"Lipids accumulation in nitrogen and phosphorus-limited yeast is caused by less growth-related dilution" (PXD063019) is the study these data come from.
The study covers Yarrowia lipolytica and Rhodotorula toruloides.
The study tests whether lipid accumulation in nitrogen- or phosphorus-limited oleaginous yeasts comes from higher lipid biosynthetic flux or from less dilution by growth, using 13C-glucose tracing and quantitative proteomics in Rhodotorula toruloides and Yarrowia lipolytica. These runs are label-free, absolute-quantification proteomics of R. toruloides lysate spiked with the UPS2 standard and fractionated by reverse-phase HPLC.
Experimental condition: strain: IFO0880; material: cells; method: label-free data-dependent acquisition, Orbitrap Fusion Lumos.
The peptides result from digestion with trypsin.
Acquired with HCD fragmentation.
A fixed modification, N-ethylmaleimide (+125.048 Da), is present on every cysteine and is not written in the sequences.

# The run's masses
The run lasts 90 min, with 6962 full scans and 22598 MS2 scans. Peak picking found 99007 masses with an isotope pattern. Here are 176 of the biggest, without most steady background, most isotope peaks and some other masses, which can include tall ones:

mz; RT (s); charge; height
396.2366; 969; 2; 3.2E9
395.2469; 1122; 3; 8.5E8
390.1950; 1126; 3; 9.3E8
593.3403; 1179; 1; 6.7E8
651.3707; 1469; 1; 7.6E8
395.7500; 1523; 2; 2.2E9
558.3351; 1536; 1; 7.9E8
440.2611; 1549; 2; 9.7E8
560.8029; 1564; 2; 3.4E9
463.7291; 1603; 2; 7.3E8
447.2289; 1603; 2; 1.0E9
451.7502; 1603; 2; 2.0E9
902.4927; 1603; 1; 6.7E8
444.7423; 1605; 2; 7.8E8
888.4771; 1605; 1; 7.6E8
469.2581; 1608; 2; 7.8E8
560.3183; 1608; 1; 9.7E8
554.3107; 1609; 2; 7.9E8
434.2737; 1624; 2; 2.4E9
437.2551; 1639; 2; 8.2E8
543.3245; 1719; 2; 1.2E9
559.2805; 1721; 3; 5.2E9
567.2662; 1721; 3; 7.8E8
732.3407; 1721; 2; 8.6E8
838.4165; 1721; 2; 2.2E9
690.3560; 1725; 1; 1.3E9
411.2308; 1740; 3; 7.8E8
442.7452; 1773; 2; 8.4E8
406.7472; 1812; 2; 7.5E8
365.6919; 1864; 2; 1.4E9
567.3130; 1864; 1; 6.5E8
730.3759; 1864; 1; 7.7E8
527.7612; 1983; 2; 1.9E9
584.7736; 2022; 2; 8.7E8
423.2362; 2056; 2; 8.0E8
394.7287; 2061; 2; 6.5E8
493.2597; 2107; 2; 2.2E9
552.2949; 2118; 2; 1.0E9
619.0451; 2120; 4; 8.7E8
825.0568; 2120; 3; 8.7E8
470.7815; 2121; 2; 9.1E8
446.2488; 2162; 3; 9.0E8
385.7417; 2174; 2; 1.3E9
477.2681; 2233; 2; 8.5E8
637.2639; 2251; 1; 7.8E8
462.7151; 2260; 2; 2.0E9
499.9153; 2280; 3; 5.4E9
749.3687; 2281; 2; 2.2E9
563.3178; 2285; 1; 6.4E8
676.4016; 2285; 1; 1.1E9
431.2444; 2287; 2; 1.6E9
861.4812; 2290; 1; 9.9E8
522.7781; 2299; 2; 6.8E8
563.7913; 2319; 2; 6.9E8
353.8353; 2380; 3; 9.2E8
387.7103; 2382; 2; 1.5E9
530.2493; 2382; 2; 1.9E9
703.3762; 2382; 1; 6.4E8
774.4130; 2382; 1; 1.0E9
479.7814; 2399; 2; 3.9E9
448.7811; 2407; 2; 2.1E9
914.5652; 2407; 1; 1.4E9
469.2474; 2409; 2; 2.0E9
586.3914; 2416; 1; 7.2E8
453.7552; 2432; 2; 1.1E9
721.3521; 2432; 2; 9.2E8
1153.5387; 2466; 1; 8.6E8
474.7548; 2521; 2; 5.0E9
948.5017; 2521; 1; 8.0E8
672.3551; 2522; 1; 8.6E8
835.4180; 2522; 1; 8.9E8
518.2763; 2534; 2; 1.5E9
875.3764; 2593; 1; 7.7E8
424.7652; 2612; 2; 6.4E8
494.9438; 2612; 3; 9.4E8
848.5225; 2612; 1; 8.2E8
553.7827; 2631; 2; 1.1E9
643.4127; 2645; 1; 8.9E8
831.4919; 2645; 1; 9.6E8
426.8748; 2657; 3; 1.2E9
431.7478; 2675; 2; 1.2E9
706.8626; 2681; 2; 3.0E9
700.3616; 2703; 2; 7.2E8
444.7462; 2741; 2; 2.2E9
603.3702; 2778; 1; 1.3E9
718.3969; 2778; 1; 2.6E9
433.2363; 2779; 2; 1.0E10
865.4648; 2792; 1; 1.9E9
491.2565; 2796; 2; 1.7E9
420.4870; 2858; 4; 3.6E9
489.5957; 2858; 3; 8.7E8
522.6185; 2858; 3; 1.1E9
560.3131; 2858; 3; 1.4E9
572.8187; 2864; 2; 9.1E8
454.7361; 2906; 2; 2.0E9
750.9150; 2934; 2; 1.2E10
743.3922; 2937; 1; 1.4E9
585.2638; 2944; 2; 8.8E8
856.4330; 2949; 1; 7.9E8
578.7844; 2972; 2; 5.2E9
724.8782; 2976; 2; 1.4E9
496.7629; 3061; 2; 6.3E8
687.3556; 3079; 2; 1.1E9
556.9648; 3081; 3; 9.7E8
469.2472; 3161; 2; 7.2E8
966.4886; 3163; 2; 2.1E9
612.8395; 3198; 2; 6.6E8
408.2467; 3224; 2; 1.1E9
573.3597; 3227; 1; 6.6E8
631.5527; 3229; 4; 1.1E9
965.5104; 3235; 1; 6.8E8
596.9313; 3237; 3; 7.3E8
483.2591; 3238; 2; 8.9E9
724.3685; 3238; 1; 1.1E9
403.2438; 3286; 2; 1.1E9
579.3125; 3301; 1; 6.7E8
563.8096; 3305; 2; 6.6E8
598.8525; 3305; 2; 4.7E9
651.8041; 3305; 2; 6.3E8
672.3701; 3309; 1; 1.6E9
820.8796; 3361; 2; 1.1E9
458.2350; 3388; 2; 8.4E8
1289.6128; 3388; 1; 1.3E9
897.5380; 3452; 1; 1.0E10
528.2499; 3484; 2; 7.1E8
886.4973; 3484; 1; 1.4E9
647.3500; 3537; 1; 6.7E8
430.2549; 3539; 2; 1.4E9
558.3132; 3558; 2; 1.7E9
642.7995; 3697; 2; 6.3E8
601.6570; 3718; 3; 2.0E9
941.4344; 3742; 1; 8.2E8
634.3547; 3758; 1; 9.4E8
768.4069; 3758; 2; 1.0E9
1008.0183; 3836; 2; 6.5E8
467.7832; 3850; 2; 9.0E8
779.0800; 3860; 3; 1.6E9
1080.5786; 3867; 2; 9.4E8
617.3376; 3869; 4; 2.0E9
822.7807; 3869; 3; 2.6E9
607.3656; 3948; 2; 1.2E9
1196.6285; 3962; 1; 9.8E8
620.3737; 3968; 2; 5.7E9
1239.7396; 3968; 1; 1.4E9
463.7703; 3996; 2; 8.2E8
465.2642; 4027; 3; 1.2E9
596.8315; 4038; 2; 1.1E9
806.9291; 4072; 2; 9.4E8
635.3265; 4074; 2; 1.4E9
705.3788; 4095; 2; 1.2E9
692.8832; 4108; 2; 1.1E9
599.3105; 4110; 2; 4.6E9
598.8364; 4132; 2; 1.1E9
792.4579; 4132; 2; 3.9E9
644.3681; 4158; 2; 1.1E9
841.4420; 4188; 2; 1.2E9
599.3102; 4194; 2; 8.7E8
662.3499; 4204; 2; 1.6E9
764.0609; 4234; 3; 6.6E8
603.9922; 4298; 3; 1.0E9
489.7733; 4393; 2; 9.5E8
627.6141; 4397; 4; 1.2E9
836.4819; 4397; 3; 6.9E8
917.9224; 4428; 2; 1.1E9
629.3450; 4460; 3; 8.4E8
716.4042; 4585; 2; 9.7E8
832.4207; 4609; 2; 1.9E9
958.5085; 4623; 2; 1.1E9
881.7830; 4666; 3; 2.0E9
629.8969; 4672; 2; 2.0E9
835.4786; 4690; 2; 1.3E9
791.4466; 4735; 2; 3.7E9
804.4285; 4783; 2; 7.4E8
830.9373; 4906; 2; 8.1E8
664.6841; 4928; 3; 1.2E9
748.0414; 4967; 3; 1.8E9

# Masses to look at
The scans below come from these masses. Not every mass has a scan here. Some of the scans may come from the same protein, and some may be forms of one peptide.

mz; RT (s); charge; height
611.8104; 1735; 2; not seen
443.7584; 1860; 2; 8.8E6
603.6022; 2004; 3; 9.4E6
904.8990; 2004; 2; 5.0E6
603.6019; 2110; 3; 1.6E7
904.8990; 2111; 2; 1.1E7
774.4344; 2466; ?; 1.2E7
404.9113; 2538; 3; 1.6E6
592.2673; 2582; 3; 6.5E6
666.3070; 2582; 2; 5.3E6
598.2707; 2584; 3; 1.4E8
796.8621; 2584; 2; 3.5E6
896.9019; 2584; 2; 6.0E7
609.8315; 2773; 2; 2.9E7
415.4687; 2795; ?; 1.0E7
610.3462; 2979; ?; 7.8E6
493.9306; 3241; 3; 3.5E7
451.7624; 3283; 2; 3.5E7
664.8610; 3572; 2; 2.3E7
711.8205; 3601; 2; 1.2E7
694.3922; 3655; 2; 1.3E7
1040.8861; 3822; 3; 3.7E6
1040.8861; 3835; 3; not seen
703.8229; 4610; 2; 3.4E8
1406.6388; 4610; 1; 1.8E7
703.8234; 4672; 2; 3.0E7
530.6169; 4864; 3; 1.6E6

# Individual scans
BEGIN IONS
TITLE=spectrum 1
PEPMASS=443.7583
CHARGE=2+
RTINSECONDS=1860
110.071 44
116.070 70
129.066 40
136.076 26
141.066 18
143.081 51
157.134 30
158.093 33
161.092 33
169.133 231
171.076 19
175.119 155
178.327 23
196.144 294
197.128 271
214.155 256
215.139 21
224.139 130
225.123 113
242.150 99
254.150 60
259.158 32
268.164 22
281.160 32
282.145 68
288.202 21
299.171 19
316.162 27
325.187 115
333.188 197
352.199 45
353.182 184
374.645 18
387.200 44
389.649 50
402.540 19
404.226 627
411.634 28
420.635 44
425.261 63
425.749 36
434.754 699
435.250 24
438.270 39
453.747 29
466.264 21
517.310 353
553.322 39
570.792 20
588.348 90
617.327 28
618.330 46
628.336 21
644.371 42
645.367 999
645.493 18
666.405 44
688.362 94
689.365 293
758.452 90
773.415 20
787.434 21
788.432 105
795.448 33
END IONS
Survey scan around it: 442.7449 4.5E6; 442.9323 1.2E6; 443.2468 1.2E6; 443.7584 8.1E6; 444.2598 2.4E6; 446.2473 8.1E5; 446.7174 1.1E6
Peptide call: QLGAIAGTR (prob. 99%)
Protein: TATA-binding protein-associated factor mot1 (AAT19DRAFT_9017, A0A2T0AIX6)
Fragment annotation: y1 +R 175.119, y3 +GT 333.188, y4 +A 404.226, y5 +I 517.310, y5 2+ 259.158, y6 +A 588.348, y7 +G 645.367, y8 +L 758.452, b2 +QL 242.150, b3 +G 299.171, y1-NH3 158.093, y3-NH3 316.162, y4-NH3 387.200, y7-NH3 628.336, b2-H2O 224.139, b2-NH3 225.123, b3-H2O 281.160, b3-NH3 282.145, b4-H2O 352.199, b4-NH3 353.182, b5-NH3 466.264, a2 214.155, precursor-H2O 2+ 434.754, precursor-NH3 2+ 435.250, internal GA 129.066

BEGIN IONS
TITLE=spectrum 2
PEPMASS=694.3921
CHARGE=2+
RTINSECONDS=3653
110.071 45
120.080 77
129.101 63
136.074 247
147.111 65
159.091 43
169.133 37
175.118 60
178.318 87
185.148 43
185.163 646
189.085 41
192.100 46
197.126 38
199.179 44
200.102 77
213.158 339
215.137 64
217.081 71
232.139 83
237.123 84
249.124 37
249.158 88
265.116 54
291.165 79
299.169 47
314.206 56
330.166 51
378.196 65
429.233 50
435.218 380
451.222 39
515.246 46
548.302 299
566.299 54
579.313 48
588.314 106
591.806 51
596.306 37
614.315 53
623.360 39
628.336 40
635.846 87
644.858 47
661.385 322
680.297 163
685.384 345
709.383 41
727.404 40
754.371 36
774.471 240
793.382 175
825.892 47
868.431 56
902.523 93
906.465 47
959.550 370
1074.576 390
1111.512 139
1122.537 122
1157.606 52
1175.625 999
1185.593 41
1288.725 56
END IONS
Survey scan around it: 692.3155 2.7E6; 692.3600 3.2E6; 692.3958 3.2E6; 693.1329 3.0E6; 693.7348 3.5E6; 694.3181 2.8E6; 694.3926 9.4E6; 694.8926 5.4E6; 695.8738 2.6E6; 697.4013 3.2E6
Peptide call: VLTDGQLLLGSSGK (prob. 99%)
Protein: TATA-binding protein-associated factor mot1 (AAT19DRAFT_9017, A0A2T0AIX6)
Fragment annotation: y1 +K 147.111, y3 +SG 291.165, y4 +S 378.196, y5 +G 435.218, y6 +L 548.302, y7 +L 661.385, y8 +L 774.471, y9 +Q 902.523, y10 +G 959.550, y11 +D 1074.576, y12 +T 1175.625, y12 2+ 588.314, y13 +L 1288.725, y13 2+ 644.858, b2 +VL 213.158, b3 +T 314.206, b4 +D 429.233, b6 +GQ 614.315, b7 +L 727.404, y1-H2O 129.101, y12-H2O 1157.606, y12-H2O 2+ 579.313, y13-H2O 2+ 635.846, b6-H2O 596.306, b7-H2O 709.383, a2 185.163, precursor-H2O 2+ 685.384, internal TD-CO 189.085, internal LT-H2O 197.126, internal LT 215.137, internal TD 217.081, internal GQL 299.169, internal LTD 330.166

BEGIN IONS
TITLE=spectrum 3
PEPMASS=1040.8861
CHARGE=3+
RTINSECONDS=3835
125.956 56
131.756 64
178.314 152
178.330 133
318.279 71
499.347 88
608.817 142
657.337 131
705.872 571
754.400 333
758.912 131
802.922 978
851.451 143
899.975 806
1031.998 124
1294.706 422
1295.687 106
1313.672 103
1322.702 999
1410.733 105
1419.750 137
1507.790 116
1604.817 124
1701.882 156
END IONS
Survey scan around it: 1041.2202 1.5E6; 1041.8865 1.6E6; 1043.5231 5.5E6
Peptide call: LPSARPSASSASPLPPPPPPPPAPLASSSYAR (prob. 60%)
Protein: BY PROTMAP: gi|472586536|gb|EMS24055.1| ATP-dependent DNA helicase Hrp3 [Rhodosporidium toruloides NP11] gi|647397939|emb|CDR41387.1| RHTO0S06e01398g1_1 [Rhodosporidium toruloides] (FGENESH: predicted gene_2.58, A0A0K3C841), if the peptide is right
Fragment annotation: y12 2+ 608.817, y13 +P 1313.672, y13 2+ 657.337, y14 +P 1410.733, y14 2+ 705.872, y15 +P 1507.790, y15 2+ 754.400, y16 +P 1604.817, y16 2+ 802.922, y17 +P 1701.882, y17 2+ 851.451, y18 2+ +P 899.975, b14 1322.702, b15 +P 1419.750, b16 2+ +P 758.912, y13-H2O 1295.687, a14 1294.706

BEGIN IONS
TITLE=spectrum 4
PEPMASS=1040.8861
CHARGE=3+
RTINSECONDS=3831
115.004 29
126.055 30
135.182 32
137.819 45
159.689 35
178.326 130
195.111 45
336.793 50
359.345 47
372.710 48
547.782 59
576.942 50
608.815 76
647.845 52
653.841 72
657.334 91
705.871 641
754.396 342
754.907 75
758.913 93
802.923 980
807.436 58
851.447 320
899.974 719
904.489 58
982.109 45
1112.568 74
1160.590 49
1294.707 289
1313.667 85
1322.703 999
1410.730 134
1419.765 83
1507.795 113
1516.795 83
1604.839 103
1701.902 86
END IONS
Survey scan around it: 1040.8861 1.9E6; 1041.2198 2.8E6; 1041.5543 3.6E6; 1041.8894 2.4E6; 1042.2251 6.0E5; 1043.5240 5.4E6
Peptide call: LPSARPSASSASPLPPPPPPPPAPLASSSYAR (prob. 90%)
Protein: BY PROTMAP: gi|472586536|gb|EMS24055.1| ATP-dependent DNA helicase Hrp3 [Rhodosporidium toruloides NP11] gi|647397939|emb|CDR41387.1| RHTO0S06e01398g1_1 [Rhodosporidium toruloides] (FGENESH: predicted gene_2.58, A0A0K3C841)
Fragment annotation: y12 2+ 608.815, y13 +P 1313.667, y13 2+ 657.334, y14 +P 1410.730, y14 2+ 705.871, y15 +P 1507.795, y15 2+ 754.396, y16 +P 1604.839, y16 2+ 802.923, y17 +P 1701.902, y17 2+ 851.447, y18 2+ +P 899.974, b12 1112.568, b14 +PL 1322.703, b15 +P 1419.765, b16 +P 1516.795, b16 2+ 758.913, b17 2+ +P 807.436, b19 2+ +PP 904.489, b12-H2O 2+ 547.782, a14 1294.707, internal PP 195.111

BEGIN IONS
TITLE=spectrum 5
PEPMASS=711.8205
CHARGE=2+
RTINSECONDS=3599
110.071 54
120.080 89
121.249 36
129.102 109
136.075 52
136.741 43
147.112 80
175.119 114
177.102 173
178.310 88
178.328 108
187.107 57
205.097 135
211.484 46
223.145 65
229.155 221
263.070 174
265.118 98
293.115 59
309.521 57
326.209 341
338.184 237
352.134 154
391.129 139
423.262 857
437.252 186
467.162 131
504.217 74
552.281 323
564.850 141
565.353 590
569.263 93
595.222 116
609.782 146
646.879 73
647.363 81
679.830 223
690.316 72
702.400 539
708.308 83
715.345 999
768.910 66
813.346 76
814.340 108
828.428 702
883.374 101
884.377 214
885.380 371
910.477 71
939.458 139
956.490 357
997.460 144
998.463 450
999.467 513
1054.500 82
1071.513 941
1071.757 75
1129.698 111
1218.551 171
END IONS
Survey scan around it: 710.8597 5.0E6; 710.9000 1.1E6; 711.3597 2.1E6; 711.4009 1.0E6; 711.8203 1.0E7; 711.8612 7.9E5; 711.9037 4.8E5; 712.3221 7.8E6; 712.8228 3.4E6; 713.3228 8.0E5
Peptide call: GFM[+15.9949]DQIYDVYR (prob. 99%)
Protein: RNA helicase (RHTO0S_07e08218g, A0A061B629)
Fragment annotation: y1 +R 175.119, y2 +Y 338.184, y3 +V 437.252, y4 +D 552.281, y5 +Y 715.345, y6 +I 828.428, y7 +Q 956.490, y8 +D 1071.513, y9 +M[+15.9949] 1218.551, y9 2+ 609.782, b2 +GF 205.097, b3 +M[+15.9949] 352.134, b4 +D 467.162, b5 +Q 595.222, b6 +I 708.308, y7-NH3 939.458, y8-NH3 1054.500, a2 177.102, precursor-CH4SO 2+ 679.830, internal M[+15.9949]D 263.070, internal M[+15.9949]DQ 391.129, internal M[+15.9949]DQI 504.217, imm. F 120.080, imm. Y 136.075

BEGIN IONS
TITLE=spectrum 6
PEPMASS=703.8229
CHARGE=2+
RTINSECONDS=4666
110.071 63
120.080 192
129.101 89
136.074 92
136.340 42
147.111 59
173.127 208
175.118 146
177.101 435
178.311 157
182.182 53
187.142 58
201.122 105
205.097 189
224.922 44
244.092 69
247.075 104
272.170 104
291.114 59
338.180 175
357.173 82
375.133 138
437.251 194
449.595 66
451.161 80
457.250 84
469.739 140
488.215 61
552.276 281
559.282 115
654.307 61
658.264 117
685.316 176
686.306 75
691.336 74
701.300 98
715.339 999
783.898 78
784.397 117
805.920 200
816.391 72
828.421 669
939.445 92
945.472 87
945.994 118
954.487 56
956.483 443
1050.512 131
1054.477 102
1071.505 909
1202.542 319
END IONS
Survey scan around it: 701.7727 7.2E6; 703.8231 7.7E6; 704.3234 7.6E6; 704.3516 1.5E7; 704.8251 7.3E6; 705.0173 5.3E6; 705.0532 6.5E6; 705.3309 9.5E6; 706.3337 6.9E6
Compared with scan 5, this peptide measures about 16.00 Da lighter. The peaks in common include that scan's y1, y2, y3, y4, y5, y6, y7 and y8. Moved by the same mass: that scan's b4 to 451.161, y9 to 1202.542.
Peptide call: GFMDQIYDVYR (prob. 99%)
Protein: RNA helicase (RHTO0S_07e08218g, A0A061B629)
Fragment annotation: y1 +R 175.118, y2 +Y 338.180, y3 +V 437.251, y4 +D 552.276, y5 +Y 715.339, y6 +I 828.421, y7 +Q 956.483, y8 +D 1071.505, y9 +M 1202.542, b2 +GF 205.097, b4 +MD 451.161, y7-NH3 939.445, y7-H2O 2+ 469.739, y8-NH3 1054.477, a2 177.101, internal DQ 244.092, internal MD 247.075, internal DQI 357.173, internal MDQ 375.133, internal MDQI 488.215, imm. F 120.080, imm. Y 136.074

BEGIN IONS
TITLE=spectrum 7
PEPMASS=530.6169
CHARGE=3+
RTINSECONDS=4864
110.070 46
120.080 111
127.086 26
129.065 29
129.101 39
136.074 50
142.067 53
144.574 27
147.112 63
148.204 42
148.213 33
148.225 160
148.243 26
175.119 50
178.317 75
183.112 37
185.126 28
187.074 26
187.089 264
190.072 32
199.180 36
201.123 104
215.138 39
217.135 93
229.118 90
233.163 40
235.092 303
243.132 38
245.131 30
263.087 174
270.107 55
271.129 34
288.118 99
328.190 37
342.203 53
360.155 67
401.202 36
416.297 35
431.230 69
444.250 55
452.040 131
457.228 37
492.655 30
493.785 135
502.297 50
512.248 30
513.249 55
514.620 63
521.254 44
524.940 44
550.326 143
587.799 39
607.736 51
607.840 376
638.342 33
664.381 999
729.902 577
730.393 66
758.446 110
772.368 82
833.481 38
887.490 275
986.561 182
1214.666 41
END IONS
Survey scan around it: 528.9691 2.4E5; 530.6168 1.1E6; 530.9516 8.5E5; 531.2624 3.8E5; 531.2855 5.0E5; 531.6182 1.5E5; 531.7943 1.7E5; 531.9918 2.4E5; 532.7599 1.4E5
Peptide call: MMLDIVENDLLRK (prob. 99%)
Protein: TATA-binding protein-associated factor mot1 (AAT19DRAFT_9017, A0A2T0AIX6)
Fragment annotation: y1 +K 147.112, y3 +LR 416.297, y6 +NDL 758.446, y7 +E 887.490, y7 2+ 444.250, y8 +V 986.561, y8 2+ 493.785, y9 2+ +I 550.326, y10 +D 1214.666, y10 2+ 607.840, y11 2+ +L 664.381, y12 2+ +M 729.902, b2 +MM 263.087, y1-H2O 129.101, a2 235.092, precursor-NH3 3+ 524.940, internal LD-CO 201.123, internal ML-CO 217.135, internal LD 229.118, internal ML 245.131, internal LDI 342.203, internal DIVE 457.228

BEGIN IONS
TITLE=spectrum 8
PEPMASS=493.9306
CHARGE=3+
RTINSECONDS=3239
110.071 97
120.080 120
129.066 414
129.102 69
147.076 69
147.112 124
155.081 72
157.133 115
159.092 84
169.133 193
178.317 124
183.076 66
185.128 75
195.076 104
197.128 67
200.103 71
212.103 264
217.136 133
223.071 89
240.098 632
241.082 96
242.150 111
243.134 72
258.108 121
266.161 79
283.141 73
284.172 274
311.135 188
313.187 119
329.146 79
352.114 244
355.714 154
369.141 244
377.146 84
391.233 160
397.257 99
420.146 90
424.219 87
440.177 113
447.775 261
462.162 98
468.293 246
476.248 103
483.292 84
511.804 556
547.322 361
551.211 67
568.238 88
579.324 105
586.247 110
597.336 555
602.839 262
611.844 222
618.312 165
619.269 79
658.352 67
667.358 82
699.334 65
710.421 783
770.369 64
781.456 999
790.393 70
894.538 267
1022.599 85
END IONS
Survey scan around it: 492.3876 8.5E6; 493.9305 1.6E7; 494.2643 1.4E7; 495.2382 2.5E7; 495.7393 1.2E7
Peptide call: EQEAGALALEALHK (prob. 99%)
Protein: TATA-binding protein-associated factor mot1 (AAT19DRAFT_9017, A0A2T0AIX6)
Fragment annotation: y1 +K 147.112, y2 +H 284.172, y3 +L 397.257, y4 +A 468.293, y5 +E 597.336, y6 +L 710.421, y6 2+ 355.714, y7 +A 781.456, y7 2+ 391.233, y8 +L 894.538, y8 2+ 447.775, y9 2+ +A 483.292, y10 +G 1022.599, y10 2+ 511.804, y11 2+ +A 547.322, y12 2+ +E 611.844, b2 +EQ 258.108, b6 586.247, b7 +L 699.334, b8 +A 770.369, y1-H2O 129.102, y2-H2O 266.161, y5-H2O 579.324, y12-H2O 2+ 602.839, y13-NH3 2+ 667.358, b2-H2O 240.098, b2-NH3 241.082, b3-H2O 369.141, b4-H2O 440.177, b6-H2O 568.238, internal AG 129.066, internal AL-CO 157.133, internal AL 185.128, internal AGA 200.103, internal GAL 242.150, internal LE 243.134, internal QEA-H2O 311.135, internal AGAL 313.187, internal QEA 329.146, imm. H 110.071

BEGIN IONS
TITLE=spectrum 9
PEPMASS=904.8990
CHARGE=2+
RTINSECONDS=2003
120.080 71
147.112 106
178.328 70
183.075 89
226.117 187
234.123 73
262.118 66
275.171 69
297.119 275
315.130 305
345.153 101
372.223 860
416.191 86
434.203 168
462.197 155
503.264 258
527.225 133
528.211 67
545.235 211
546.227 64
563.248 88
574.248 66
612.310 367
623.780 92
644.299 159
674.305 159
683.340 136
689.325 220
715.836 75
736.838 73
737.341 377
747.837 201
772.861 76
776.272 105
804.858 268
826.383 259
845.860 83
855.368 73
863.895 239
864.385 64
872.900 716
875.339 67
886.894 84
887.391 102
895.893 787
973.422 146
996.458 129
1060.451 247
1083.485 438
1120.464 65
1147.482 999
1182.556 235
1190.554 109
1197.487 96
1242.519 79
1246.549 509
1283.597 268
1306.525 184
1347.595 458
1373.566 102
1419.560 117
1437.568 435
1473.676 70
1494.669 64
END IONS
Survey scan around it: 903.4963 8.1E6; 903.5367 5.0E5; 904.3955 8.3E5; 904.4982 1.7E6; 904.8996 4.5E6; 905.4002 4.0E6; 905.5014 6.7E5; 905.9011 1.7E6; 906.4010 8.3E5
Peptide call: EANFTVSSM[+15.9949]HGEMPQK (prob. 99%)
Protein: RNA helicase (RHTO0S_07e08218g, A0A061B629)
Fragment annotation: y1 +K 147.112, y2 +Q 275.171, y3 +P 372.223, y4 +M 503.264, y6 +GE 689.325, y7 +H 826.383, y8 +M[+15.9949] 973.422, y9 +S 1060.451, y10 +S 1147.482, y10 2+ 574.248, y11 +V 1246.549, y11 2+ 623.780, y12 +T 1347.595, y12 2+ 674.305, y13 +F 1494.669, y13 2+ 747.837, y14 2+ +N 804.858, b3 +EAN 315.130, b4 +F 462.197, b5 +T 563.248, b10 1120.464, b12 +GE 1306.525, b13 +M 1437.568, y9-CH4SO 996.458, y10-CH4SO 1083.485, y11-CH4SO 1182.556, y12-CH4SO 1283.597, y13-CH4SO 2+ 715.836, y14-CH4SO 2+ 772.861, b2-H2O 183.075, b3-H2O 297.119, b5-H2O 545.235, b6-H2O 644.299, b13-CH4SO 1373.566, b13-H2O 1419.560, a4 434.203, precursor-CH4SO 2+ 872.900, precursor-H2O 2+ 895.893, internal PQ 226.117, internal NF-CO 234.123, internal NF 262.118, imm. F 120.080

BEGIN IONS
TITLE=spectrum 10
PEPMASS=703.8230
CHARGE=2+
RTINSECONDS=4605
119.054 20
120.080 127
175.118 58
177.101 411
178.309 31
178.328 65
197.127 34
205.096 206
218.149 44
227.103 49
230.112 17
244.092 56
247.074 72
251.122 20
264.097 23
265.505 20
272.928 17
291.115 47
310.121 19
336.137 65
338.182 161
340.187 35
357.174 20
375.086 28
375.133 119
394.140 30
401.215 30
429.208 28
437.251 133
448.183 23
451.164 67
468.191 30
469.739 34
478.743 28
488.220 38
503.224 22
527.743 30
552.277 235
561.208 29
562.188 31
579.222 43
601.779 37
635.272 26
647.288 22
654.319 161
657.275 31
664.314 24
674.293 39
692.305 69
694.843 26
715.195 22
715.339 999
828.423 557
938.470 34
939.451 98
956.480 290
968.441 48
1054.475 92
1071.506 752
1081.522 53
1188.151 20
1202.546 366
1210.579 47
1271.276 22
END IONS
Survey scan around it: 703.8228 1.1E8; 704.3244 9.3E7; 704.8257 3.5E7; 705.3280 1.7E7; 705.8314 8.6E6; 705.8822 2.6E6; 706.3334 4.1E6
The same precursor as scan 6. The peaks in common include that scan's y2, y3, y4, y5, y6, y7, y8 and y9.
Peptide call: GFMDQIYDVYR (prob. 99%)
Protein: RNA helicase (RHTO0S_07e08218g, A0A061B629)
Fragment annotation: y1 +R 175.118, y2 +Y 338.182, y3 +V 437.251, y4 +D 552.277, y5 +Y 715.339, y6 +I 828.423, y7 +Q 956.480, y7 2+ 478.743, y8 +D 1071.506, y9 +M 1202.546, y9 2+ 601.779, b2 +GF 205.096, b3 +M 336.137, b4 +D 451.164, b5 +Q 579.222, b6 +I 692.305, y7-H2O 938.470, y7-NH3 939.451, y7-H2O 2+ 469.739, y8-NH3 1054.475, y8-NH3 2+ 527.743, b5-H2O 561.208, b6-H2O 674.293, a2 177.101, a6 664.314, internal DQ 244.092, internal MD 247.074, internal DQI 357.174, internal MDQ 375.133, internal FMD 394.140, imm. F 120.080

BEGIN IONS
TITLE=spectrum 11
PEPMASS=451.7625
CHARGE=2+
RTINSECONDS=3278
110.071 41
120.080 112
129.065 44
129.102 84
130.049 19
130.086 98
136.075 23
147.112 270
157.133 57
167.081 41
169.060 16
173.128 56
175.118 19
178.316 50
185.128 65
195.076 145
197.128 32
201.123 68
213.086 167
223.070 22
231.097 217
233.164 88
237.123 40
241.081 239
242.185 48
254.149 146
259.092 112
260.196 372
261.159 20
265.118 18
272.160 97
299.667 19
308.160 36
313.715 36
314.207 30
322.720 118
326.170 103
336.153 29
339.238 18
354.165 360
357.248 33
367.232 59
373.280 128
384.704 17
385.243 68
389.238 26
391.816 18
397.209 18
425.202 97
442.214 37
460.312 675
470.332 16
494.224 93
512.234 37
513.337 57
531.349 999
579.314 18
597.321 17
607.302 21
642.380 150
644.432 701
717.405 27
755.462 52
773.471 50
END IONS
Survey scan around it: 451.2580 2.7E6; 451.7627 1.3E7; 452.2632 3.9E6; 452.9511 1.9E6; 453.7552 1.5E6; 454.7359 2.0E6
Peptide call: EELASILK (prob. 99%)
Protein: BY PROTMAP: gi|472586536|gb|EMS24055.1| ATP-dependent DNA helicase Hrp3 [Rhodosporidium toruloides NP11] gi|647397939|emb|CDR41387.1| RHTO0S06e01398g1_1 [Rhodosporidium toruloides] (FGENESH: predicted gene_2.58, A0A0K3C841)
Fragment annotation: y1 +K 147.112, y2 +L 260.196, y3 +I 373.280, y4 +S 460.312, y5 +A 531.349, y6 +L 644.432, y6 2+ 322.720, y7 +E 773.471, b2 +EE 259.092, y1-H2O 129.102, y1-NH3 130.086, y2-H2O 242.185, y5-H2O 513.337, y6-H2O 2+ 313.715, y6-NH3 2+ 314.207, y7-H2O 755.462, b2-H2O 241.081, b3-H2O 354.165, b4-H2O 425.202, b5-H2O 512.234, a2 231.097, internal LA-CO 157.133, internal SI-CO 173.128, internal LA 185.128, internal SI 201.123, internal LAS-H2O 254.149, internal LAS 272.160, internal LASI 385.243

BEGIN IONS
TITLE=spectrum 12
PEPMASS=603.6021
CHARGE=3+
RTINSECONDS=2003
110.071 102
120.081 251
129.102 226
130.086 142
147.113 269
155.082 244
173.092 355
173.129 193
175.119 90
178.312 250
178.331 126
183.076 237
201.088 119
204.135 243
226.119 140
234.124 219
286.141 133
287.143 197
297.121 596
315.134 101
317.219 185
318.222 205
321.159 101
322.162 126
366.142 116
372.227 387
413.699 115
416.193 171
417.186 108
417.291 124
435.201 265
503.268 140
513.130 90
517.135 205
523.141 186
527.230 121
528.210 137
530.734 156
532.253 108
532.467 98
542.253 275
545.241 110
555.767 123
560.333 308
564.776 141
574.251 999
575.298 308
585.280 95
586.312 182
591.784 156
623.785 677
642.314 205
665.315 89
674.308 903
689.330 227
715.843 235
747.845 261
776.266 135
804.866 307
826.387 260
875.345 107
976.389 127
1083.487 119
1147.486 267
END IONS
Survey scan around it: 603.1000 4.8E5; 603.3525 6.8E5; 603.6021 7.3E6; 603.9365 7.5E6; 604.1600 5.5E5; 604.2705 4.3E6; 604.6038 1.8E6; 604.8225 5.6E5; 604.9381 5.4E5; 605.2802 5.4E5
The same neutral mass as scan 9, at another charge and at about the same time. Recurring here: that scan's y6, y7, y10, y10 2+, y11 2+, y12 2+, y13 2+ and y14 2+.
Peptide call: EANFTVSSM[+15.9949]HGEMPQK (prob. 99%)
Protein: RNA helicase (RHTO0S_07e08218g, A0A061B629)
Fragment annotation: y1 +K 147.113, y3 +PQ 372.227, y4 +M 503.268, y6 +GE 689.330, y7 +H 826.387, y7 2+ 413.699, y9 2+ +SM[+15.9949] 530.734, y10 +S 1147.486, y10 2+ 574.251, y11 2+ +V 623.785, y12 2+ +T 674.308, y13 2+ +F 747.845, y14 2+ +N 804.866, b2 +EA 201.088, b3 +N 315.134, y1-H2O 129.102, y1-NH3 130.086, y10-CH4SO 2+ 542.253, y11-CH4SO 2+ 591.784, y12-CH4SO 2+ 642.314, y13-CH4SO 2+ 715.843, b2-H2O 183.076, b3-H2O 297.121, b5-H2O 545.241, a2 173.092, internal PQ 226.119, imm. H 110.071, imm. F 120.081

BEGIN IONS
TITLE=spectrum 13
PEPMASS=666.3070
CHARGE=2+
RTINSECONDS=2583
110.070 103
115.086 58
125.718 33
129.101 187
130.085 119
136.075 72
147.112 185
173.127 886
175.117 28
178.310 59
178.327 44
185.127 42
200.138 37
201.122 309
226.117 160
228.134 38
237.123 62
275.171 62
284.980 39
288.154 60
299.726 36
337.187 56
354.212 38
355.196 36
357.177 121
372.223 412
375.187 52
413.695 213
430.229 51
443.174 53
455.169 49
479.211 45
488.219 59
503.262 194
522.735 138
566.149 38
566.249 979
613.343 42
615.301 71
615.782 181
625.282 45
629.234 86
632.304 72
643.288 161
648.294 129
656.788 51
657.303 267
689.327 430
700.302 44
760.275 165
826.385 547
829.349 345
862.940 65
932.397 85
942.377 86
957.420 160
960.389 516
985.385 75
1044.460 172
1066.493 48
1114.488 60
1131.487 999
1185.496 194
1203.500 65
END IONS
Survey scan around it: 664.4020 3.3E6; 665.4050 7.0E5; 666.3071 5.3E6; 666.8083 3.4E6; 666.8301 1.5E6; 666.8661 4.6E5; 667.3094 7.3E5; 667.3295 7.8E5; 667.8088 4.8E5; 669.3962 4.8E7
Against scan 9, the neutral mass is about 477.18 Da lighter. The peaks in common include scan 9's y1, y2, y3, y4, y6 and y7. Moved by the same mass: that scan's b10 to 643.288 (b6 here), b12 to 829.349 (b8 here), b13 to 960.389 (b9 here).
Peptide call: TVSSMHGEMPQK (prob. 99%)
Protein: RNA helicase (RHTO0S_07e08218g, A0A061B629)
Fragment annotation: y1 +K 147.112, y2 +Q 275.171, y3 +P 372.223, y4 +M 503.262, y5 +E 632.304, y6 +G 689.327, y7 +H 826.385, y7 2+ 413.695, y8 +M 957.420, y8 2+ 479.211, y9 +S 1044.460, y9 2+ 522.735, y10 +S 1131.487, y10 2+ 566.249, y11 2+ +V 615.782, b2 +TV 201.122, b3 +S 288.154, b4 +S 375.187, b6 +MH 643.288, b7 +G 700.302, b8 +E 829.349, b9 +M 960.389, b11 +PQ 1185.496, y1-H2O 129.101, y1-NH3 130.085, y3-H2O 354.212, y3-NH3 355.196, b4-H2O 357.177, b5-H2O 488.219, b6-H2O 625.282, b9-H2O 942.377, a2 173.127, a9 932.397, precursor-H2O 2+ 657.303, internal PQ 226.117, internal MHGE 455.169, imm. H 110.070

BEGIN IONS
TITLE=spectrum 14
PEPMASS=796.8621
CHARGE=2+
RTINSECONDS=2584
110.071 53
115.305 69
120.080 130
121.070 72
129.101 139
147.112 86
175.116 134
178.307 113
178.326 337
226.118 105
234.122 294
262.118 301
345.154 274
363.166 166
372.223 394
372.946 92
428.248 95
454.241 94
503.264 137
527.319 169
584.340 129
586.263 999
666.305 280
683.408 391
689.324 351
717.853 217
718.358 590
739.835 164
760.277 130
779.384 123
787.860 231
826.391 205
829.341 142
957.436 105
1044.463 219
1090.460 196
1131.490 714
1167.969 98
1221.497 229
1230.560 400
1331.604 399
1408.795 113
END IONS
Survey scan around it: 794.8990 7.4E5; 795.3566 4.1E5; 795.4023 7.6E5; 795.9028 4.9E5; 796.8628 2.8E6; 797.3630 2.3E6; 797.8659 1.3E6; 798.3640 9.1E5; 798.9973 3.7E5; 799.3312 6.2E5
Relative to scan 13, this peptide measures about 261.11 Da heavier. The two peak together, so the shorter may have broken off the longer in the ion source. Recurring here: scan 13's y1, y3, y4, y6, y7, y8, y9 and y10. Moved by the same mass: scan 13's b8 to 1090.460 (b10 here), b9 to 1221.497 (b11 here).
Peptide call: NFTVSSMHGEMPQK (prob. 99%)
Protein: RNA helicase (RHTO0S_07e08218g, A0A061B629)
Fragment annotation: y1 +K 147.112, y3 +PQ 372.223, y4 +M 503.264, y6 +GE 689.324, y7 +H 826.391, y8 +M 957.436, y9 +S 1044.463, y10 +S 1131.490, y11 +V 1230.560, y12 +T 1331.604, y12 2+ 666.305, y13 2+ +F 739.835, b2 +NF 262.118, b3 +T 363.166, b10 1090.460, b11 +M 1221.497, y1-H2O 129.101, b3-H2O 345.154, a2 234.122, precursor-H2O 2+ 787.860, internal PQ 226.118, imm. H 110.071, imm. F 120.080

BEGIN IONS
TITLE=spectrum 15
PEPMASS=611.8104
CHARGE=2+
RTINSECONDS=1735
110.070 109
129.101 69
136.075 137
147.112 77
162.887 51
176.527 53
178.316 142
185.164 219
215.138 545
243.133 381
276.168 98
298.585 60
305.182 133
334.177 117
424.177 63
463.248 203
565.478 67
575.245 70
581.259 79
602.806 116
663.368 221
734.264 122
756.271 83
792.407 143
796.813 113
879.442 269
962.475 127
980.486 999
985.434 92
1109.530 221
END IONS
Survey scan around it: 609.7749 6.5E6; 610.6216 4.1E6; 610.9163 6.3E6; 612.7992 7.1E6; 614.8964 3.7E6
Peptide call: IETSESLSASAK (prob. 99%)
Protein: FGENESH: predicted gene_11.244 protein (FGENESH: predicted gene_11.244, A0A0K3CMI3)
Fragment annotation: y1 +K 147.112, y3 +SA 305.182, y5 +SA 463.248, y7 +SL 663.368, y8 +E 792.407, y9 +S 879.442, y10 +T 980.486, y11 +E 1109.530, b2 +IE 243.133, y1-H2O 129.101, y10-H2O 962.475, a2 215.138, precursor-H2O 2+ 602.806

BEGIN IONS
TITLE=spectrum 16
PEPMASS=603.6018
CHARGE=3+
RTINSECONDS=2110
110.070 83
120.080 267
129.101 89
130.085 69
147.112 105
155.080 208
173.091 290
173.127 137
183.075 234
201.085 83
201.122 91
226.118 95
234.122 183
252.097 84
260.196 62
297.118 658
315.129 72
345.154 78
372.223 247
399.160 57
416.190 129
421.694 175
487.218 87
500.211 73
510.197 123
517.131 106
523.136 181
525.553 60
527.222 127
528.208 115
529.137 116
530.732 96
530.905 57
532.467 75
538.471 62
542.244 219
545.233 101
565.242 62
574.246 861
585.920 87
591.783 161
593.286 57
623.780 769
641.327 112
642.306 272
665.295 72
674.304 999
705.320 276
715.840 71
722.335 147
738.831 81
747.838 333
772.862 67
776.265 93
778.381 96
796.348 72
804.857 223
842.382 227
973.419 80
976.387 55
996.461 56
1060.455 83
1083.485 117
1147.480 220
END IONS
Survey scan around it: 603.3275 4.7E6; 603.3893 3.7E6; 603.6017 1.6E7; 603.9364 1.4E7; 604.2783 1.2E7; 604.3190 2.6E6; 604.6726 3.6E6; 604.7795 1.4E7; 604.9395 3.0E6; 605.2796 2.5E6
The same neutral mass as scan 9, in a different charge state, but 2 min later. A modification may sit on another residue here, which would move the fragments between the two sites. The peaks in common include that scan's y8, y9, y10, y10 2+, y11 2+, y12 2+, y13 2+ and y14 2+.
Peptide call: EANFTVSSMHGEM[+15.9949]PQK (prob. 99%)
Protein: RNA helicase (RHTO0S_07e08218g, A0A061B629)
Fragment annotation: y1 +K 147.112, y3 +PQ 372.223, y6 +GEM[+15.9949] 705.320, y7 +H 842.382, y7 2+ 421.694, y8 +M 973.419, y8 2+ 487.218, y9 +S 1060.455, y9 2+ 530.732, y10 +S 1147.480, y10 2+ 574.246, y11 2+ +V 623.780, y12 2+ +T 674.304, y13 2+ +F 747.838, y14 2+ +N 804.857, b2 +EA 201.085, b3 +N 315.129, y1-H2O 129.101, y1-NH3 130.085, y6-CH4SO 641.327, y7-CH4SO 778.381, y9-CH4SO 996.461, y10-CH4SO 1083.485, y10-CH4SO 2+ 542.244, y10-H2O 2+ 565.242, y11-CH4SO 2+ 591.783, y12-CH4SO 2+ 642.306, y12-H2O 2+ 665.295, y13-CH4SO 2+ 715.840, y13-H2O 2+ 738.831, y14-CH4SO 2+ 772.862, y14-NH3 2+ 796.348, b2-H2O 183.075, b3-H2O 297.118, b5-H2O 545.233, a2 173.091, internal TV-CO 173.127, internal TV 201.122, internal PQ 226.118, imm. H 110.070, imm. F 120.080

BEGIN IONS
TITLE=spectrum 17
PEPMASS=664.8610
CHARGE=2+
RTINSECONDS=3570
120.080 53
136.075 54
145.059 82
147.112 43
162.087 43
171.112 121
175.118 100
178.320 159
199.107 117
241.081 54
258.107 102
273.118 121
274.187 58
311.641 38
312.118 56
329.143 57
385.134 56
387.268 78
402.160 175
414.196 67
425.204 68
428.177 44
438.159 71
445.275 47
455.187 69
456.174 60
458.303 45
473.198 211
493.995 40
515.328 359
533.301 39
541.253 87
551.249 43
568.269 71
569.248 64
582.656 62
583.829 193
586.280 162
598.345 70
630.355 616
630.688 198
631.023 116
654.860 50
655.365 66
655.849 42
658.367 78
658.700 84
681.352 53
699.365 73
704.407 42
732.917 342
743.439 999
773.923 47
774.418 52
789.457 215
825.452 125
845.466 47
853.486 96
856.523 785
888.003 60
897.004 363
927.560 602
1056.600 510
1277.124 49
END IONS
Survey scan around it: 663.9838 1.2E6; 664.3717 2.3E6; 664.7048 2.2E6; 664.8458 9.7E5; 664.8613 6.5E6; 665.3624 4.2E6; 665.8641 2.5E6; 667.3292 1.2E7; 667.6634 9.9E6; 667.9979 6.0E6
Peptide call: SGQEALLDGAIVR (prob. 99%)
Protein: FGENESH: predicted gene_11.244 protein (FGENESH: predicted gene_11.244, A0A0K3CMI3)
Fragment annotation: y1 +R 175.118, y2 +V 274.187, y3 +I 387.268, y4 +A 458.303, y5 +G 515.328, y6 +D 630.355, y7 +L 743.439, y8 +L 856.523, y9 +A 927.560, y10 +E 1056.600, b2 +SG 145.059, b3 +Q 273.118, b4 +E 402.160, b5 +A 473.198, b6 +L 586.280, b7 +L 699.365, y11-H2O 2+ 583.829, b4-NH3 385.134, b5-H2O 455.187, b5-NH3 456.174, b6-H2O 568.269, b7-H2O 681.352, precursor-H2O 2+ 655.849, internal QE 258.107, internal QEA 329.143

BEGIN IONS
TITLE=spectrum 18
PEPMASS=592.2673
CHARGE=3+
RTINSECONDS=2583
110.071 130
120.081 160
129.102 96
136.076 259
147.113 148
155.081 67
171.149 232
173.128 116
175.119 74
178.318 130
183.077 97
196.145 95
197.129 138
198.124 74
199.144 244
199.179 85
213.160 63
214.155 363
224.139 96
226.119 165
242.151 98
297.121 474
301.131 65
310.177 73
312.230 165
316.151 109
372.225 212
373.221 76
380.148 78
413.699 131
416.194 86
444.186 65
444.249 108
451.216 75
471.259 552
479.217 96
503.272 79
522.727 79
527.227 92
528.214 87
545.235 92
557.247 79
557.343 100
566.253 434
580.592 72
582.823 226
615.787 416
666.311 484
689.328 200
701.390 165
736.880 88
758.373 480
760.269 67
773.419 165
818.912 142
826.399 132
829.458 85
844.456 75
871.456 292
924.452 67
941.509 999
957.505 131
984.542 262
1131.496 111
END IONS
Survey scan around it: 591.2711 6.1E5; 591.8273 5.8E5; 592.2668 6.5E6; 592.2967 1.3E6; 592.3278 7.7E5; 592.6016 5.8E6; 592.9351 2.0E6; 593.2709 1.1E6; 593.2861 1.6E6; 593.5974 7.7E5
Against scan 9, this peptide measures about 34.00 Da lighter. Shared peaks include scan 9's y1, y3, y4, y6 and y7.
Peptide call: [-18.0106]-EANFTVSSMHGEMPQK (prob. 75%)
Protein: RNA helicase (RHTO0S_07e08218g, A0A061B629), if the peptide is right
Fragment annotation: y1 +K 147.113, y3 +PQ 372.225, y4 +M 503.272, y6 +GE 689.328, y7 +H 826.399, y7 2+ 413.699, y8 2+ +M 479.217, y9 2+ +S 522.727, y10 +S 1131.496, y10 2+ 566.253, y11 2+ +V 615.787, y12 2+ +T 666.311, b2 +[-18.0106]-EA 183.077, b3 +N 297.121, b4 +F 444.186, b5 +T 545.235, y1-H2O 129.102, y10-H2O 2+ 557.247, b5-H2O 527.227, b5-NH3 528.214, a2 155.081, a4 416.194, imm. H 110.071, imm. F 120.081

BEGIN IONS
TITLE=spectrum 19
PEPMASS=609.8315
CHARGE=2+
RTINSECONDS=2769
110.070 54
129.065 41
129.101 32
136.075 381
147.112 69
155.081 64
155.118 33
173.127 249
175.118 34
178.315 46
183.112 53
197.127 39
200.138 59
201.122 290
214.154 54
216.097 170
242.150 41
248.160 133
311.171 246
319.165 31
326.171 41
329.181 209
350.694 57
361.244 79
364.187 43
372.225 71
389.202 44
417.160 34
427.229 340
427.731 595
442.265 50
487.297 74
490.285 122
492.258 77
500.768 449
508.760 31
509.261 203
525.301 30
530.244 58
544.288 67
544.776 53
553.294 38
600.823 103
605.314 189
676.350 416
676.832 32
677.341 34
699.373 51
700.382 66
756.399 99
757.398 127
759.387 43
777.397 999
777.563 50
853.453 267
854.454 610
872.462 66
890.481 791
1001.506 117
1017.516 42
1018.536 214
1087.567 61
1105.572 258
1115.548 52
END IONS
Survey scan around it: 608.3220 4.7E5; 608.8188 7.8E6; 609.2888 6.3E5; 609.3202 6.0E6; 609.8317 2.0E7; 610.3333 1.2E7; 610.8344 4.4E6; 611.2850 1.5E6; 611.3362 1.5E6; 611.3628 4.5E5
Peptide call: LSQLTADELTK (prob. 99%)
Protein: TATA-binding protein-associated factor mot1 (AAT19DRAFT_9017, A0A2T0AIX6)
Fragment annotation: y1 +K 147.112, y2 +T 248.160, y3 +L 361.244, y4 +E 490.285, y5 +D 605.314, y6 +A 676.350, y7 +T 777.397, y7 2+ 389.202, y8 +L 890.481, y9 +Q 1018.536, y10 +S 1105.572, y10 2+ 553.294, b2 +LS 201.122, b3 +Q 329.181, b4 +L 442.265, y1-H2O 129.101, y7-H2O 759.387, y8-H2O 872.462, y9-NH3 1001.506, y9-H2O 2+ 500.768, y10-H2O 1087.567, y10-H2O 2+ 544.288, y10-NH3 2+ 544.776, b2-H2O 183.112, b3-H2O 311.171, b5-H2O 525.301, a2 173.127, precursor-H2O 2+ 600.823, internal QL-CO 214.154, internal SQ 216.097, internal QL 242.150, internal TADE 417.160

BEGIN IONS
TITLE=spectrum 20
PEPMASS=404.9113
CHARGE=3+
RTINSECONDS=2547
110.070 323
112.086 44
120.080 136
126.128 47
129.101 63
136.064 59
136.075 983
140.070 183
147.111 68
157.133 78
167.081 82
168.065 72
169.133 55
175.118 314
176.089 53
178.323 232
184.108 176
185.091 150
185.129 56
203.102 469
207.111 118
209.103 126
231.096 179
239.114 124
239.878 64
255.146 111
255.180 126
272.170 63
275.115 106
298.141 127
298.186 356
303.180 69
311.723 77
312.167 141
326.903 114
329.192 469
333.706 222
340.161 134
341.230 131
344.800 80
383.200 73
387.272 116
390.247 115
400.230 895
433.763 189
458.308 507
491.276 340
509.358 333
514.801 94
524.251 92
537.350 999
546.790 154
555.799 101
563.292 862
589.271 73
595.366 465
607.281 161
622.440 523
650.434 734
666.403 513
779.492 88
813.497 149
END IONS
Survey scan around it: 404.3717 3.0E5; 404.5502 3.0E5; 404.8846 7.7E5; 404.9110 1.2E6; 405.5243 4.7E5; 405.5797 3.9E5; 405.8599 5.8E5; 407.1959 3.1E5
Peptide call: ALRPVIYAGPR (prob. 99%)
Protein: TATA-binding protein-associated factor mot1 (AAT19DRAFT_9017, A0A2T0AIX6)
Fragment annotation: y1 +R 175.118, y2 +P 272.170, y3 +G 329.192, y4 +A 400.230, y5 +Y 563.292, y9 2+ 514.801, b2 +AL 185.129, b3 +R 341.230, b5 +PV 537.350, b6 +I 650.434, b7 +Y 813.497, y2-NH3 255.146, y3-NH3 312.167, y4-NH3 383.200, b8-H2O 2+ 433.763, a2 157.133, a5 509.358, a6 622.440, imm. R-NH3 112.086, imm. Y 136.075

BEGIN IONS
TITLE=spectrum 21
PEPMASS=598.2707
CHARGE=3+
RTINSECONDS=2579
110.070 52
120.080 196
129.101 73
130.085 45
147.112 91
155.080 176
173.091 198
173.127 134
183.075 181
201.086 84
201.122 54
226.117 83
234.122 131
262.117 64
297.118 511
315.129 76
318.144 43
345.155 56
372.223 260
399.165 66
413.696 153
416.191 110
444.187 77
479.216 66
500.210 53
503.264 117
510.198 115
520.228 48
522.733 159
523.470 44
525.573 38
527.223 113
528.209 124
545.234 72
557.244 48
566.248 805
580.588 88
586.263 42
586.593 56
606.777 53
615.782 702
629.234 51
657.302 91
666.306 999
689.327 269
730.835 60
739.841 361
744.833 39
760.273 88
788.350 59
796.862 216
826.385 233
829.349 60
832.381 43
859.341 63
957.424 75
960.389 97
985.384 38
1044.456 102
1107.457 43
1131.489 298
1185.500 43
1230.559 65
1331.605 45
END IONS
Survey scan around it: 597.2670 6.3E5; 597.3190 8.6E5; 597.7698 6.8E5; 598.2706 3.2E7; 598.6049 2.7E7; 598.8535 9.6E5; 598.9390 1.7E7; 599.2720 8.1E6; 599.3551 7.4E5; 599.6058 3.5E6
Relative to scan 9, the neutral mass is about 15.99 Da lighter. Recurring here: that scan's b3, y1, y3, y4, y6 and y7. Shifted by that mass, divided by the ion's charge: scan 9's y8 to 957.424, y9 to 1044.456, y10 to 1131.489, y10 2+ to 566.248, y11 to 1230.559.
Peptide call: EANFTVSSMHGEMPQK (prob. 99%)
Protein: RNA helicase (RHTO0S_07e08218g, A0A061B629)
Fragment annotation: y1 +K 147.112, y3 +PQ 372.223, y4 +M 503.264, y6 +GE 689.327, y7 +H 826.385, y7 2+ 413.696, y8 +M 957.424, y8 2+ 479.216, y9 +S 1044.456, y9 2+ 522.733, y10 +S 1131.489, y10 2+ 566.248, y11 +V 1230.559, y11 2+ 615.782, y12 +T 1331.605, y12 2+ 666.306, y13 2+ +F 739.841, y14 2+ +N 796.862, y15 2+ +A 832.381, b2 +EA 201.086, b3 +N 315.129, y1-H2O 129.101, y1-NH3 130.085, y10-H2O 2+ 557.244, y11-H2O 2+ 606.777, y12-H2O 2+ 657.302, y13-H2O 2+ 730.835, y14-NH3 2+ 788.350, b2-H2O 183.075, b3-H2O 297.118, b4-H2O 444.187, b5-H2O 545.234, a2 173.091, internal TV-CO 173.127, internal TV 201.122, internal PQ 226.117, internal NF-CO 234.122, internal NF 262.117, imm. H 110.070, imm. F 120.080

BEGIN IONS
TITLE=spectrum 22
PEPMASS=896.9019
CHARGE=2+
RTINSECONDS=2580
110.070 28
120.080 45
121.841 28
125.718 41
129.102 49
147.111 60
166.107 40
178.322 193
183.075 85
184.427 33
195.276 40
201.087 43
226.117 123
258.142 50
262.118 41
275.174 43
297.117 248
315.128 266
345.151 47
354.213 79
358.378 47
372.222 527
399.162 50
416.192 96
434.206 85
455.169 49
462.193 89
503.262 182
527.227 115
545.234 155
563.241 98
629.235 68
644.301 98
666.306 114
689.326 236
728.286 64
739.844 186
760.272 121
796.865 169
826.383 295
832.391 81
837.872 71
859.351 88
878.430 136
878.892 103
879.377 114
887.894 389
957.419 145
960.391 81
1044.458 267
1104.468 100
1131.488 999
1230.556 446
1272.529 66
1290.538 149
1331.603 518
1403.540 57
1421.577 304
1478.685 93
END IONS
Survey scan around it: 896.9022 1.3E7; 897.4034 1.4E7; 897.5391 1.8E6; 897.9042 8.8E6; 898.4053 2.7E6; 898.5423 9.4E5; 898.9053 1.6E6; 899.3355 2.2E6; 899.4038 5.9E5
The same neutral mass as scan 21, in a different charge state and at about the same time. Shared peaks include scan 21's y9, y10, y11, y12, y12 2+, y13 2+, y14 2+ and y15 2+.
Peptide call: EANFTVSSMHGEMPQK (prob. 99%)
Protein: RNA helicase (RHTO0S_07e08218g, A0A061B629)
Fragment annotation: y1 +K 147.111, y2 +Q 275.174, y3 +P 372.222, y4 +M 503.262, y6 +GE 689.326, y7 +H 826.383, y8 +M 957.419, y9 +S 1044.458, y10 +S 1131.488, y11 +V 1230.556, y12 +T 1331.603, y12 2+ 666.306, y13 +F 1478.685, y13 2+ 739.844, y14 2+ +N 796.865, y15 2+ +A 832.391, b2 +EA 201.087, b3 +N 315.128, b4 +F 462.193, b5 +T 563.241, b10 1104.468, b12 +GE 1290.538, b13 +M 1421.577, y1-H2O 129.102, y2-NH3 258.142, y3-H2O 354.213, b2-H2O 183.075, b3-H2O 297.117, b5-H2O 545.234, b6-H2O 644.301, b12-H2O 1272.529, precursor-H2O 2+ 887.894, internal PQ 226.117, internal NF 262.118, internal MHGE 455.169, imm. H 110.070, imm. F 120.080

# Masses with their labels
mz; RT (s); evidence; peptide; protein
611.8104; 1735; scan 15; IETSESLSASAK; FGENESH: predicted gene_11.244 protein (A0A0K3CMI3)
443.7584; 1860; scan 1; QLGAIAGTR; TATA-binding protein-associated factor mot1 (A0A2T0AIX6)
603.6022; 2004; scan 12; EANFTVSSM[+15.9949]HGEMPQK; RNA helicase (A0A061B629)
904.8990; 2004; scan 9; EANFTVSSM[+15.9949]HGEMPQK; RNA helicase (A0A061B629)
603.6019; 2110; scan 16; EANFTVSSMHGEM[+15.9949]PQK; RNA helicase (A0A061B629)
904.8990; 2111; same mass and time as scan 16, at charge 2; EANFTVSSMHGEM[+15.9949]PQK; RNA helicase (A0A061B629)
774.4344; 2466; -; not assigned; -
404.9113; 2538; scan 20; ALRPVIYAGPR; TATA-binding protein-associated factor mot1 (A0A2T0AIX6)
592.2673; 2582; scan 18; [-18.0106]-EANFTVSSMHGEMPQK (uncertain); RNA helicase (A0A061B629), if the peptide is right
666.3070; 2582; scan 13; TVSSMHGEMPQK; RNA helicase (A0A061B629)
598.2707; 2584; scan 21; EANFTVSSMHGEMPQK; RNA helicase (A0A061B629)
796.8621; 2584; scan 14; NFTVSSMHGEMPQK; RNA helicase (A0A061B629)
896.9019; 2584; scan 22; EANFTVSSMHGEMPQK; RNA helicase (A0A061B629)
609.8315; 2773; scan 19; LSQLTADELTK; TATA-binding protein-associated factor mot1 (A0A2T0AIX6)
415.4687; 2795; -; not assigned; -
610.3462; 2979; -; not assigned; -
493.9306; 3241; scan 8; EQEAGALALEALHK; TATA-binding protein-associated factor mot1 (A0A2T0AIX6)
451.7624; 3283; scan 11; EELASILK; BY PROTMAP: gi|472586536|gb|EMS24055.1| ATP-dependent DNA helicase Hrp3 [Rhodosporidium toruloides NP11] gi|647397939|emb|CDR41387.1| RHTO0S06e01398g1_1 [Rhodosporidium toruloides] (A0A0K3C841)
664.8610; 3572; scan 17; SGQEALLDGAIVR; FGENESH: predicted gene_11.244 protein (A0A0K3CMI3)
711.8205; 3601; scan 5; GFM[+15.9949]DQIYDVYR; RNA helicase (A0A061B629)
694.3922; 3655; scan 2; VLTDGQLLLGSSGK; TATA-binding protein-associated factor mot1 (A0A2T0AIX6)
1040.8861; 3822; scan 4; LPSARPSASSASPLPPPPPPPPAPLASSSYAR; BY PROTMAP: gi|472586536|gb|EMS24055.1| ATP-dependent DNA helicase Hrp3 [Rhodosporidium toruloides NP11] gi|647397939|emb|CDR41387.1| RHTO0S06e01398g1_1 [Rhodosporidium toruloides] (A0A0K3C841)
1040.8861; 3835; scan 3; LPSARPSASSASPLPPPPPPPPAPLASSSYAR (uncertain); BY PROTMAP: gi|472586536|gb|EMS24055.1| ATP-dependent DNA helicase Hrp3 [Rhodosporidium toruloides NP11] gi|647397939|emb|CDR41387.1| RHTO0S06e01398g1_1 [Rhodosporidium toruloides] (A0A0K3C841), if the peptide is right
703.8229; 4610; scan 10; GFMDQIYDVYR; RNA helicase (A0A061B629)
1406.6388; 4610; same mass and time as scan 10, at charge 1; GFMDQIYDVYR; RNA helicase (A0A061B629)
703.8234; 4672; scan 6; GFMDQIYDVYR; RNA helicase (A0A061B629)
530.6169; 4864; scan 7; MMLDIVENDLLRK; TATA-binding protein-associated factor mot1 (A0A2T0AIX6)

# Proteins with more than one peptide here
- Scans 1, 2, 7, 8, 19 and 20: 6 peptides of TATA-binding protein-associated factor mot1 (AAT19DRAFT_9017, A0A2T0AIX6). These scans cover residues 28-36, 151-164, 169-179, 1486-1496, 1614-1627 and 1779-1791 of its 1973 residues.
- Scans 4 and 11: 2 peptides of BY PROTMAP: gi|472586536|gb|EMS24055.1| ATP-dependent DNA helicase Hrp3 [Rhodosporidium toruloides NP11] gi|647397939|emb|CDR41387.1| RHTO0S06e01398g1_1 [Rhodosporidium toruloides] (FGENESH: predicted gene_2.58, A0A0K3C841). These scans cover residues 982-989 and 1563-1594 of its 1636 residues. Scan 3 may belong here too.
- Scans 5, 6, 9, 10, 12, 13, 14, 16, 21 and 22: 4 peptides of RNA helicase (RHTO0S_07e08218g, A0A061B629). These scans cover residues 181-191 and 284-299 of its 396 residues. Scan 18 may belong here too.
- Scans 15 and 17: 2 peptides of FGENESH: predicted gene_11.244 protein (FGENESH: predicted gene_11.244, A0A0K3CMI3). These scans cover residues 270-282 and 508-519 of its 891 residues.